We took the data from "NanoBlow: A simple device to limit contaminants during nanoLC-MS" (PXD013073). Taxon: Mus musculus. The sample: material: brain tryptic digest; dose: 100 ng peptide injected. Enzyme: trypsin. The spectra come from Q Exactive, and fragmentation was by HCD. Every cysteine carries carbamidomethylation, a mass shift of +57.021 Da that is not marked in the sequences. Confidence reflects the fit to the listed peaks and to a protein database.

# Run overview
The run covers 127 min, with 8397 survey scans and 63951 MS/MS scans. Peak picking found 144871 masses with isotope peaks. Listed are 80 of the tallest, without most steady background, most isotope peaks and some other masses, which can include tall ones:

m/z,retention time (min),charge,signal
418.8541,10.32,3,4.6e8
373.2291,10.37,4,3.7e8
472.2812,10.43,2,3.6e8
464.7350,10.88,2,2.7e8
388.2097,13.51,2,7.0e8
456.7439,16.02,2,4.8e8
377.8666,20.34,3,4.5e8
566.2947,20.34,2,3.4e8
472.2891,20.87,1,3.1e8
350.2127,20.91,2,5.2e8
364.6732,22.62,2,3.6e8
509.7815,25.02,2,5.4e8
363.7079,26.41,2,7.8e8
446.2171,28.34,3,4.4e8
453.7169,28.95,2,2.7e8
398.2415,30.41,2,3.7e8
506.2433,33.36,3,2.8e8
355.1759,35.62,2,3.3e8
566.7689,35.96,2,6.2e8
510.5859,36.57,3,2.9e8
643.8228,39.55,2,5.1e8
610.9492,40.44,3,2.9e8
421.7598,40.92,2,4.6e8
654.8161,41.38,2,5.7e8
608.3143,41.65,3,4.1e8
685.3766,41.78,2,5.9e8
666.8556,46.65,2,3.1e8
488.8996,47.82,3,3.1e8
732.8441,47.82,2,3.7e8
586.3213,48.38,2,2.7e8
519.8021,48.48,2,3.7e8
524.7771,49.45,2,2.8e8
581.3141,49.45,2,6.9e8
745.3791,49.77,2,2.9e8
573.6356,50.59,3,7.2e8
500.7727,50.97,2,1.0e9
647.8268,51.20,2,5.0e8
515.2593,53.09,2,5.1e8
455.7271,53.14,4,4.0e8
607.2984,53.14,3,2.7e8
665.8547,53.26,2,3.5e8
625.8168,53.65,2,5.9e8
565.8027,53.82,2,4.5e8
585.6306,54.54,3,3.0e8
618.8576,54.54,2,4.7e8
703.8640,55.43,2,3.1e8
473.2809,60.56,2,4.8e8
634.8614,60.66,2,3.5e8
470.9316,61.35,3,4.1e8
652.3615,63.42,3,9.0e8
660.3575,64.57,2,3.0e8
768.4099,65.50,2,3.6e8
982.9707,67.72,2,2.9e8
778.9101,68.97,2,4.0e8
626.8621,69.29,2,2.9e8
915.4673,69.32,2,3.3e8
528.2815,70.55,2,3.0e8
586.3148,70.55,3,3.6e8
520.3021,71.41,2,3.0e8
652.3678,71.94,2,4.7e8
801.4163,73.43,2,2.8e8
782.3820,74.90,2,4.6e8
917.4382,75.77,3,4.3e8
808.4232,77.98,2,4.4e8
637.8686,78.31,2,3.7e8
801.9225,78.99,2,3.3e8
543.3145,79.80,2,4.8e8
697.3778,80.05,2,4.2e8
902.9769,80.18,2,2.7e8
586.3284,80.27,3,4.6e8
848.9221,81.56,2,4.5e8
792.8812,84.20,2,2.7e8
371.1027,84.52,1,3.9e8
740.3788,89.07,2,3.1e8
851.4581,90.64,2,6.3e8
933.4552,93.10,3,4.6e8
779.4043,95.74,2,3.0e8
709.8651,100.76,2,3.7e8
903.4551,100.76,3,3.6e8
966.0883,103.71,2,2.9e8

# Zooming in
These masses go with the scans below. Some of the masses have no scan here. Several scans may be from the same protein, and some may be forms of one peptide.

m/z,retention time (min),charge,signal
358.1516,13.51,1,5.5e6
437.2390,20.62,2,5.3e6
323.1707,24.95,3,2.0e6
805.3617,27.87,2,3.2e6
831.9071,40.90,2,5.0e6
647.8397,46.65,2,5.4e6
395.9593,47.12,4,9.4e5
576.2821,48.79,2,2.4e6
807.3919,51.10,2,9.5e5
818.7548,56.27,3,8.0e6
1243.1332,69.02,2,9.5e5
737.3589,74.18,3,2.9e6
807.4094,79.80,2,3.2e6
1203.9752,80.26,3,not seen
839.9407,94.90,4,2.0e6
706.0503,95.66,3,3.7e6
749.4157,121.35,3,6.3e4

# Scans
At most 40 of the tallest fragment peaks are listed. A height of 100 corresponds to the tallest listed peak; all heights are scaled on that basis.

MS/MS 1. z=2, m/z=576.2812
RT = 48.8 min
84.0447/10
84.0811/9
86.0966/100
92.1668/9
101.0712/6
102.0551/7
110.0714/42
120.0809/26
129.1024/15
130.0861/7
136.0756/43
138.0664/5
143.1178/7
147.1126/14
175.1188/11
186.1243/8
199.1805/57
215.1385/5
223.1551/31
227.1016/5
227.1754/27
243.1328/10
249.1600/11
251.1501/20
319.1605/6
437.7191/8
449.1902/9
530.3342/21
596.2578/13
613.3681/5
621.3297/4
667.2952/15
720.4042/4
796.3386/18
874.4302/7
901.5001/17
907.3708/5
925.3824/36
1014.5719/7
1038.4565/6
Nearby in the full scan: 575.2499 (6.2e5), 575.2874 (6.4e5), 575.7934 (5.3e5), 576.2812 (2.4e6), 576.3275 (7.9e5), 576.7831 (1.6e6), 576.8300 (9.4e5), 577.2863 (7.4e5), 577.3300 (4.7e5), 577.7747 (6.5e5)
What it could be:
  LLEEAFNCR 0.99
Protein: Thimet oligopeptidase (Thop1, Q8C1A5)
Peak assignments:
84.0447,Imm-E-H2O
86.0966,Imm-L/I
102.0551,Imm-E
120.0809,Imm-F
175.1188,y1
199.1805,a2
215.1385,internal-LE-CO
227.1754,b2
243.1328,internal-LE
449.1902,y3
596.2578,y4
667.2952,y5
796.3386,y6
907.3708,y7-H2O
925.3824,y7
1038.4565,y8

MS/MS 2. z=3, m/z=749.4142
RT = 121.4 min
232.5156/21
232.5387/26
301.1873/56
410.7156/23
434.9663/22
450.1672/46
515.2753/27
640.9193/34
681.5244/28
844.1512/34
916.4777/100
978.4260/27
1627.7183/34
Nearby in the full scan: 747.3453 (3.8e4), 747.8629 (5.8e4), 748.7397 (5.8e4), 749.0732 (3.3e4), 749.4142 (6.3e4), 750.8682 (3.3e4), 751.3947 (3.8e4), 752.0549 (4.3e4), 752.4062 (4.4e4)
What it could be:
  AKTIKNTASVNLELTAEQWK picked at isotope +1 0.50
Protein: Kinesin heavy chain isoform 5A (Kif5a, P33175), if the peptide is right
Peak assignments:
301.1873,b3
916.4777,y16++

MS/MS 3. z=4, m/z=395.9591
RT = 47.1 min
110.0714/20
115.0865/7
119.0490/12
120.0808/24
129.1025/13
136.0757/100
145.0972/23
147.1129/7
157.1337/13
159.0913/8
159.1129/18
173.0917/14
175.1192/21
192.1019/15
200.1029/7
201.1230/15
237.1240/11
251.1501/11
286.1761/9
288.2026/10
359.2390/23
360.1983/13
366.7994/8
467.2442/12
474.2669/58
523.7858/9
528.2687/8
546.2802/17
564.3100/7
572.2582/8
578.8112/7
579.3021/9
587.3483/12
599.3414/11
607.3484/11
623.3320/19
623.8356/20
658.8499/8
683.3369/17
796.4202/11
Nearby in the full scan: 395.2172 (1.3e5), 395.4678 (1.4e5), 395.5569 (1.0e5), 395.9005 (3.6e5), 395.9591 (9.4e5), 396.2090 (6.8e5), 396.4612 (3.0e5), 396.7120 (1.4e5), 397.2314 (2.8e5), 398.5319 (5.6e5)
What it could be:
  YTAAQLHLHWGQR 0.99
Protein: Carbonic anhydrase 14 (Ca14, Q9WVT6)
Peak assignments:
110.0714,Imm-H
136.0757,Imm-Y
145.0972,internal-TA-CO
159.0913,Imm-W
173.0917,internal-TA
175.1192,y1
200.1029,internal-AQ
237.1240,a2
251.1501,internal-LH
360.1983,y3
467.2442,y7++
523.7858,y8++
528.2687,y4-H2O
546.2802,y4
579.3021,y9-NH3++
623.3320,y10++
623.8356,y10++ M+1
658.8499,y11++
683.3369,y5
796.4202,y6

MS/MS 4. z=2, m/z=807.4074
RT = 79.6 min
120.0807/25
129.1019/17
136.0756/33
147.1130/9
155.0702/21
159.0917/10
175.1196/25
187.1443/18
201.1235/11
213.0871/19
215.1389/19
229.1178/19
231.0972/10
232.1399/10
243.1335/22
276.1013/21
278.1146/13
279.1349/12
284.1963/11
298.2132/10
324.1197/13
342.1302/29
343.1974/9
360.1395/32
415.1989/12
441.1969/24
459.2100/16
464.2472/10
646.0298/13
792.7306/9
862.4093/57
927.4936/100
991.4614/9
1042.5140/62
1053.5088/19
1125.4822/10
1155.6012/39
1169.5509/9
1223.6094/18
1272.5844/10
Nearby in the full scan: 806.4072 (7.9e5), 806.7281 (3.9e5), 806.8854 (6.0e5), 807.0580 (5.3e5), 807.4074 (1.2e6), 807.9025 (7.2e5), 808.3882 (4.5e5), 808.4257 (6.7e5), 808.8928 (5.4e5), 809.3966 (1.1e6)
What it could be:
  ETEVIDPQDLLEGR 0.99
Protein: Syndecan-4 (Sdc4, O35988)
Peak assignments:
175.1196,y1
201.1235,internal-EV-CO
213.0871,b2-H2O
215.1389,internal-LE-CO
229.1178,internal-EV
231.0972,b2
232.1399,y2
243.1335,internal-LE
342.1302,b3-H2O
360.1395,b3
441.1969,b4-H2O
459.2100,b4
464.2472,y8++
927.4936,y8
1042.5140,y9
1155.6012,y10

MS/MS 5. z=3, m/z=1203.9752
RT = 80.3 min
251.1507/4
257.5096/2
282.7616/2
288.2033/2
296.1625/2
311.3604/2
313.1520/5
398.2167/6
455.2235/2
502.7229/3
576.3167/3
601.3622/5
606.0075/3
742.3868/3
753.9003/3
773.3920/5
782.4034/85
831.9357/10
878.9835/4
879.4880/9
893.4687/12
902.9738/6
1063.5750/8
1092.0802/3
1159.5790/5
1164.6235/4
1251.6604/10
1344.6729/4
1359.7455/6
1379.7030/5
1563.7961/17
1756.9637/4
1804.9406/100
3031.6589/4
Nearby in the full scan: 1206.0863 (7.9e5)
What it could be:
  FLHAIM[Oxidation]PSTFIPLYTMVAFTRIRYHEAVLR 0.35
Peak assignments:
288.2033,y2
398.2167,b3
1063.5750,y17++

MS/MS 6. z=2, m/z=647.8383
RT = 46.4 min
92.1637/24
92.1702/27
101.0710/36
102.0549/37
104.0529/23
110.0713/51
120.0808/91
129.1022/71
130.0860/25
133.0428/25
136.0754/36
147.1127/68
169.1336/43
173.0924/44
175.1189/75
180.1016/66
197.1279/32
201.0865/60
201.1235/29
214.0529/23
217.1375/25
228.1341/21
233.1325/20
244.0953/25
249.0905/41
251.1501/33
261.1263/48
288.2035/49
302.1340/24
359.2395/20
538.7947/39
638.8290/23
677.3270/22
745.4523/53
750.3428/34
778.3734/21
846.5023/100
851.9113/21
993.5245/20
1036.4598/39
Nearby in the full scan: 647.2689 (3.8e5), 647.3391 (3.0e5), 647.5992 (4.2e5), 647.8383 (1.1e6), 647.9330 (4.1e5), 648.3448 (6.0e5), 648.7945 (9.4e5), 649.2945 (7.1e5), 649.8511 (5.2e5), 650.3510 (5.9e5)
What it could be:
  AETM[Oxidation]TVSSLAIR 0.99
Protein: Band 4.1-like protein 1 (Epb41l1, Q9Z2H5)
Peak assignments:
102.0549,Imm-E
104.0529,Imm-M
173.0924,a2
175.1189,y1
201.0865,b2
288.2035,y2
302.1340,b3
359.2395,y3
538.7947,y10-H2O++
638.8290,precursor-H2O++
745.4523,y7
846.5023,y8

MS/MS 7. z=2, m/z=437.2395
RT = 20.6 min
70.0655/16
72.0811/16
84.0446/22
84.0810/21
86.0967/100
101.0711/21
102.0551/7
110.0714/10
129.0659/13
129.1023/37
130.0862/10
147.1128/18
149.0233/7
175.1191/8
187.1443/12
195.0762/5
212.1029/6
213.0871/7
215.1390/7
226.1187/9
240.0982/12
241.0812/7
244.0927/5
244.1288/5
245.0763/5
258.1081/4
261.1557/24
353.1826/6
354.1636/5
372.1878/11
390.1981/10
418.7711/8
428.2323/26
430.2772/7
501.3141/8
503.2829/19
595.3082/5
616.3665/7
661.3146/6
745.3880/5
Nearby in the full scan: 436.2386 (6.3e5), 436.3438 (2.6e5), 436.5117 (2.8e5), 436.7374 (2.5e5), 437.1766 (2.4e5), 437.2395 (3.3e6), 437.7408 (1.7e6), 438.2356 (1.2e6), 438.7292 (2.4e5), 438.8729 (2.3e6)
What it could be:
  QEILENK 0.99
Protein: Sorting and assembly machinery component 50 homolog (Samm50, Q8BGH2)
Peak assignments:
84.0446,Imm-E-H2O
84.0810,Imm-K-NH3
86.0967,Imm-L/I
101.0711,a1
102.0551,Imm-E
129.1023,y1-H2O
130.0862,y1-NH3
147.1128,y1
240.0982,b2-H2O
241.0812,b2-NH3
244.0927,internal-EN
244.1288,y2-NH3
258.1081,b2
261.1557,y2
353.1826,b3-H2O
354.1636,b3-NH3
372.1878,y3-H2O
390.1981,y3
428.2323,precursor-H2O++
503.2829,y4
595.3082,b5-H2O
616.3665,y5

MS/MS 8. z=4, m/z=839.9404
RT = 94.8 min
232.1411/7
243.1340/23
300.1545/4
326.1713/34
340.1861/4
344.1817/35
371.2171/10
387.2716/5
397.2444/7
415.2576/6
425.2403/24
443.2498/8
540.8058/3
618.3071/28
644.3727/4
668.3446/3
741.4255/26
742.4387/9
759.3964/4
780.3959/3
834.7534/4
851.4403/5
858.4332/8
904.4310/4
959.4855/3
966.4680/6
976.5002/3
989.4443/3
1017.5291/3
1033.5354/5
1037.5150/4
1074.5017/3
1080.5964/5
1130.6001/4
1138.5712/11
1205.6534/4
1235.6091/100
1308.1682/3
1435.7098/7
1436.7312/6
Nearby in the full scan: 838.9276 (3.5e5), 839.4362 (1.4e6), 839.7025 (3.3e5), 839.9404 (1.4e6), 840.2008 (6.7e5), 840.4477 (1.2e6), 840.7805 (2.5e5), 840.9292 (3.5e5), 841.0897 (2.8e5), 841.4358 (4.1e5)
What it could be:
  VLLSLEHGVWAPN[Deamidated]LHFHNPNPEIPALLDGR 0.45
  VLLSLEHGVWAPNLHFHN[Deamidated]PNPEIPALLDGR 0.25
  VLLSLEHGVWAPNLHFHNPNPEIPALLDGR picked at isotope +1 0.05
Protein: Fatty acid synthase (Fasn, P19096), if the peptide is right
Peak assignments (first sequence):
232.1411,y2
326.1713,internal-PN[Deamidated]L
340.1861,internal-PEI
371.2171,y7++
425.2403,b8++
443.2498,internal-LSLE
540.8058,y10++
644.3727,y6
741.4255,y7
976.5002,b17++
1033.5354,b18++
1080.5964,y10
1205.6534,b11

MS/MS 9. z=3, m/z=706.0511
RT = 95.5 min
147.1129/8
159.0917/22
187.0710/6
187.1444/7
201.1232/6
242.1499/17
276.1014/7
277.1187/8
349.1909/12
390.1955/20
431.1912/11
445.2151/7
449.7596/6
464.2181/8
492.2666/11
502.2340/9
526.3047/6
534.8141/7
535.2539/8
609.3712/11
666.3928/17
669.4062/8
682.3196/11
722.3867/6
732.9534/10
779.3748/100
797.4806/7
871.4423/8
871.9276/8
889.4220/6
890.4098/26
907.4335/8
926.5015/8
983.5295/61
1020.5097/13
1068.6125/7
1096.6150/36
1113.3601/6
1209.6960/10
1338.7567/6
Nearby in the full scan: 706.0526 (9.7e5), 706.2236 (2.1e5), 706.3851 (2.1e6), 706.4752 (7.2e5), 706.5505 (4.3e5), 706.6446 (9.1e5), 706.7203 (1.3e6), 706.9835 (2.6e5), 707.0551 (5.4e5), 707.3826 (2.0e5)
What it could be:
  KGPNIVGPYGILQPFADAMK 0.99
Protein: NADH-ubiquinone oxidoreductase chain 1 (Mtnd1, P03888)
Peak assignments:
147.1129,y1
187.0710,internal-AD
242.1499,internal-LQ
349.1909,y3
390.1955,y7++
431.1912,internal-PFAD
445.2151,y8-H2O++
464.2181,y4
492.2666,b10++
535.2539,y5
609.3712,b6
666.3928,b7
682.3196,y6
779.3748,y7
889.4220,y8-H2O
890.4098,y8-NH3
907.4335,y8
926.5015,b9
983.5295,b10
1020.5097,y9
1068.6125,a11
1096.6150,b11
1209.6960,b12

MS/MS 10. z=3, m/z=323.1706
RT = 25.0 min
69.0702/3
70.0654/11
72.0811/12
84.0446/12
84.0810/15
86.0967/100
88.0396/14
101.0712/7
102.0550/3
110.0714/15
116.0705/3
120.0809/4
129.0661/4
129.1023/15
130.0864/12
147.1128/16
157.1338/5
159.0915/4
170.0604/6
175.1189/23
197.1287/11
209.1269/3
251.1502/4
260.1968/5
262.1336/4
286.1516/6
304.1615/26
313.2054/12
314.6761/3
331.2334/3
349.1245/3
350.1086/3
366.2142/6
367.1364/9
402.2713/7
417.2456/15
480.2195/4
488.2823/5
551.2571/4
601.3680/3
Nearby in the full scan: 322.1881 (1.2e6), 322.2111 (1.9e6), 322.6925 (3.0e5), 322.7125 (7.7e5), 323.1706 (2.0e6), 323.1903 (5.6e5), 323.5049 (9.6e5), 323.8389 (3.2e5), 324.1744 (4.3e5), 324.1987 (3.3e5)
What it could be:
  DNHLAIER 0.99
Protein: Band 4.1-like protein 1 (Epb41l1, Q9Z2H5)
Peak assignments:
84.0446,Imm-E-H2O
86.0967,Imm-L/I
88.0396,a1
102.0550,Imm-E
110.0714,Imm-H
175.1189,y1
209.1269,y3++
251.1502,internal-HL
286.1516,y2-H2O
304.1615,y2
349.1245,b3-H2O
350.1086,b3-NH3
367.1364,b3
417.2456,y3
480.2195,b4
488.2823,y4
551.2571,b5
601.3680,y5

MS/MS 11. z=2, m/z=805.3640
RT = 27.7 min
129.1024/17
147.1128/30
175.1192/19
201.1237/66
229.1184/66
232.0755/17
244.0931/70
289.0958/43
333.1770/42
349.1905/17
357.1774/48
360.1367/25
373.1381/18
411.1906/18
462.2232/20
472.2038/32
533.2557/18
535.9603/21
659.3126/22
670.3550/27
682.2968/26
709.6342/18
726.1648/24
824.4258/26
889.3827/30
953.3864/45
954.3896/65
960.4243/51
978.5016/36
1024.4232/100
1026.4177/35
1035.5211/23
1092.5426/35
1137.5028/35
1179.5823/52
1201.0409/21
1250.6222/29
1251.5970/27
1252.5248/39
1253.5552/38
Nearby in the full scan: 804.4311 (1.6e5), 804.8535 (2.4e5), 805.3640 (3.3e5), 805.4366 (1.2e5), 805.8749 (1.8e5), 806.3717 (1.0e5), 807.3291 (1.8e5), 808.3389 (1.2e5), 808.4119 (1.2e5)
What it could be:
  CAGAASGGPGPGPPEATR 0.90
Protein: RalBP1-associated Eps domain-containing protein 2 (Reps2, Q80XA6)
Peak assignments:
175.1192,y1
232.0755,b2
289.0958,b3
349.1905,internal-PGPP
360.1367,b4
670.3550,y6
824.4258,y8
978.5016,y10
1035.5211,y11
1092.5426,y12
1179.5823,y13
1250.6222,y14
Apparently also in the isolation window: VEQDLAM[Oxidation]GTDAEGEK, charge 2, m/z 804.86; its peaks: y1 147.1128, b2 229.1184, y3 333.1770, b3 357.1774, y4 462.2232, b4 472.2038, y5 533.2557, y9 953.3864, y10 1024.4232

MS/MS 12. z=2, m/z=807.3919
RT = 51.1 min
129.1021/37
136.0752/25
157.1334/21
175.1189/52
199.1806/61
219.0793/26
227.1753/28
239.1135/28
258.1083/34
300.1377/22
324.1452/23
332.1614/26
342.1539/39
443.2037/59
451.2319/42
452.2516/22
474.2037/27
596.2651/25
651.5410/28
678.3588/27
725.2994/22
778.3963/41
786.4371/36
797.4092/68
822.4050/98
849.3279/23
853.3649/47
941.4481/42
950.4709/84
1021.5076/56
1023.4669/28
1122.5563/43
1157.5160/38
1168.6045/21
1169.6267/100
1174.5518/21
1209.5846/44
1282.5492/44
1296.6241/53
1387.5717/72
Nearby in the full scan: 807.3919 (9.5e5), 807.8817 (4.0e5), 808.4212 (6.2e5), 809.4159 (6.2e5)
What it could be:
  VSMSSTAQGSNIFER 0.99
Protein: Syndecan-4 (Sdc4, O35988)
Peak assignments:
175.1189,y1
300.1377,b3-H2O
451.2319,y3
474.2037,b5-H2O
678.3588,y5
822.4050,y7
950.4709,y8
1021.5076,y9
1122.5563,y10
1209.5846,y11
1296.6241,y12

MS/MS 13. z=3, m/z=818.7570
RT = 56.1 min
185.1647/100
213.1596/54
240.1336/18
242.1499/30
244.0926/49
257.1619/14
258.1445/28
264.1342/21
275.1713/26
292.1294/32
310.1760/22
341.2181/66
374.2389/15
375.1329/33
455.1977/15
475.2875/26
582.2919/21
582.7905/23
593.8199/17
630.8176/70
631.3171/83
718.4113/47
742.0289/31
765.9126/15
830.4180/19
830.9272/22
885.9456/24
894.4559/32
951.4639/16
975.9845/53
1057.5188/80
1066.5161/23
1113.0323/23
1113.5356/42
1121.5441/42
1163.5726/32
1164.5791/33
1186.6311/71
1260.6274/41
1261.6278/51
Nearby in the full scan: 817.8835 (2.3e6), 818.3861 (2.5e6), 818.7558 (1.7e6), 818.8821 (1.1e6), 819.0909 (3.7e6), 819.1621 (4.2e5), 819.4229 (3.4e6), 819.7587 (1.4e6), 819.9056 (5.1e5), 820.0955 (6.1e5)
What it could be:
  VLQYYQESEKPEELGSVTVQK 0.99
Protein: Mitochondrial carrier homolog 2 (Mtch2, Q791V5)
Peak assignments:
185.1647,a2
213.1596,b2
242.1499,internal-LQ
257.1619,y2-H2O
258.1445,y2-NH3
264.1342,internal-QY-CO
275.1713,y2
292.1294,internal-QY
341.2181,b3
374.2389,y3
475.2875,y4
593.8199,y11++
718.4113,y7
830.4180,y15++
830.9272,y15++ M+1
885.9456,y16-NH3++
894.4559,y16++
975.9845,y17++
1057.5188,y18++
1113.0323,y19-NH3++
1113.5356,y19-NH3++ M+1
1121.5441,y19++
1186.6311,y11

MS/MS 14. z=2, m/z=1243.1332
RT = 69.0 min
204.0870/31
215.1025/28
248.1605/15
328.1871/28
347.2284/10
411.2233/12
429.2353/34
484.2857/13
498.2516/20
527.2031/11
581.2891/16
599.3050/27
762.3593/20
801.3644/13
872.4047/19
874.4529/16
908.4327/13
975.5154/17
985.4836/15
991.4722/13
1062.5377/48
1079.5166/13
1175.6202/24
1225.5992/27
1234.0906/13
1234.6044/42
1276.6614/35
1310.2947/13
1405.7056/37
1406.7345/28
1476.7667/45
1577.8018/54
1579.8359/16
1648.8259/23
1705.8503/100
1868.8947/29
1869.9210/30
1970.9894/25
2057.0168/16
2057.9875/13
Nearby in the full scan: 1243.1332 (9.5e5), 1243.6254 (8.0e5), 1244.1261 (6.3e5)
What it could be:
  DVLTSTYGATAETLSTSTTTHVTK 0.99
Protein: Band 4.1-like protein 1 (Epb41l1, Q9Z2H5)
Peak assignments:
215.1025,b2
248.1605,y2
328.1871,b3
347.2284,y3
411.2233,b4-H2O
429.2353,b4
484.2857,y4
498.2516,b5-H2O
599.3050,b6-H2O
762.3593,b7-H2O
874.4529,y8
908.4327,b9
975.5154,y9
985.4836,y19++
991.4722,b10-H2O
1062.5377,y10
1079.5166,y21++
1175.6202,y11
1234.0906,precursor-H2O++
1234.6044,precursor-NH3++
1276.6614,y12
1405.7056,y13
1476.7667,y14
1577.8018,y15
1648.8259,y16
1705.8503,y17
1868.8947,y18
2057.0168,y20

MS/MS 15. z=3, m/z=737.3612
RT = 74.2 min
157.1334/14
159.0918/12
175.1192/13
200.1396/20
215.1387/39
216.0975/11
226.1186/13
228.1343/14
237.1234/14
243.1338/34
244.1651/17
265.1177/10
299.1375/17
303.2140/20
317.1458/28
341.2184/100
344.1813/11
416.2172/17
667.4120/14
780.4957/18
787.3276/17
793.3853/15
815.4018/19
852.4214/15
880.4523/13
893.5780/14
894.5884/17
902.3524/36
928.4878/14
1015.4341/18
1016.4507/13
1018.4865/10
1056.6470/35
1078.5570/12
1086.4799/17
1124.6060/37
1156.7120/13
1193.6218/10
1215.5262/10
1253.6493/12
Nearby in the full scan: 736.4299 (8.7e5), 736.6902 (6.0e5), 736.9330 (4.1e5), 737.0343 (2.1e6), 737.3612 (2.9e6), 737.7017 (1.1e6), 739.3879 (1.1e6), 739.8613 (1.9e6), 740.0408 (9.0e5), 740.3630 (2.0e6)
What it could be:
  LETYYN[Deamidated]ATEPVISFYDKR 0.95
Protein: Adenylate kinase isoenzyme 1 (Ak1, Q9R0Y5)
Peak assignments:
175.1192,y1
215.1387,a2
243.1338,b2
303.2140,y2
344.1813,b3
815.4018,y6
852.4214,y14++
928.4878,y7
1018.4865,b17++
1124.6060,y9
1253.6493,y10

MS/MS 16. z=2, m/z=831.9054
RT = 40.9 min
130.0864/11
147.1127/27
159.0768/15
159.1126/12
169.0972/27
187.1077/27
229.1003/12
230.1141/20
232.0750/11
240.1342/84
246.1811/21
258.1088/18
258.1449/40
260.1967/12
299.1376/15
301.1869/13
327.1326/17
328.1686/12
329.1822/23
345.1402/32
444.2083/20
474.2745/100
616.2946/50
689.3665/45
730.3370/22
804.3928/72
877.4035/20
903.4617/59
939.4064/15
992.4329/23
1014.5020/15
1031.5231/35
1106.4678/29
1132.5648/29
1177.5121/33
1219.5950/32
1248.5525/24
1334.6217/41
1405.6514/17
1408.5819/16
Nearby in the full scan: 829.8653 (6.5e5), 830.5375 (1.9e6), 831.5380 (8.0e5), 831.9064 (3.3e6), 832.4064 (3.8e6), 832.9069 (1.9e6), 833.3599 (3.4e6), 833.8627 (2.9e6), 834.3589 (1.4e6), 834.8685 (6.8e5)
What it could be:
  VSAADSTQVDGGTPMVK 0.99
Protein: Band 4.1-like protein 1 (Epb41l1, Q9Z2H5)
Peak assignments:
130.0864,y1-NH3
147.1127,y1
159.0768,internal-SA
159.1126,a2
169.0972,b2-H2O
187.1077,b2
229.1003,internal-PM
230.1141,internal-TQ
240.1342,b3-H2O
246.1811,y2
258.1088,internal-AAD
258.1449,b3
301.1869,a4
328.1686,internal-PMV
329.1822,b4
345.1402,internal-SAAD
444.2083,b5
474.2745,y4
689.3665,y7
730.3370,y15-NH3++
804.3928,y8
903.4617,y9
1031.5231,y10
1132.5648,y11
1219.5950,y12
1334.6217,y13
1405.6514,y14

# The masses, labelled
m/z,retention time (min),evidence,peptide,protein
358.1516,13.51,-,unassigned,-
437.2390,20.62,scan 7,QEILENK,Samm50
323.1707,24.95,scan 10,DNHLAIER,Epb41l1
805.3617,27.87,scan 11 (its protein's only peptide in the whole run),CAGAASGGPGPGPPEATR,Reps2 (rests on one peptide)
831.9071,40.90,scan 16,VSAADSTQVDGGTPMVK,Epb41l1
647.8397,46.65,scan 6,AETM[Oxidation]TVSSLAIR,Epb41l1
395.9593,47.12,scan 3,YTAAQLHLHWGQR,Ca14
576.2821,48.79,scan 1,LLEEAFNCR,Thop1
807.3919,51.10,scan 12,VSMSSTAQGSNIFER,Sdc4
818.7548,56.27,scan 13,VLQYYQESEKPEELGSVTVQK,Mtch2
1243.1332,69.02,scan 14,DVLTSTYGATAETLSTSTTTHVTK,Epb41l1
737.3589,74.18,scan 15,LETYYN[Deamidated]ATEPVISFYDKR,Ak1
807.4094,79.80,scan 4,ETEVIDPQDLLEGR,Sdc4
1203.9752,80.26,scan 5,FLHAIM[Oxidation]PSTFIPLYTMVAFTRIRYHEAVLR (only a guess),-
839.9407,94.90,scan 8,VLLSLEHGVWAPN[Deamidated]LHFHNPNPEIPALLDGR (only a guess),"Fasn, if the peptide is right"
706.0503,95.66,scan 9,KGPNIVGPYGILQPFADAMK,Mtnd1
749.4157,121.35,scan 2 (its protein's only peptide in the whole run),AKTIKNTASVNLELTAEQWK picked at isotope +1 (only a guess),"Kif5a, if the peptide is right (rests on one peptide)"

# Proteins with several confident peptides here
- Scans 4 and 12: 2 peptides of Syndecan-4 (Sdc4, O35988). These scans cover residues 28-41 and 129-143 of its 198 residues.
- Scans 6, 10, 14 and 16: 4 peptides of Band 4.1-like protein 1 (Epb41l1, Q9Z2H5). These scans cover residues 596-603, 696-707, 720-736 and 788-811 of its 879 residues.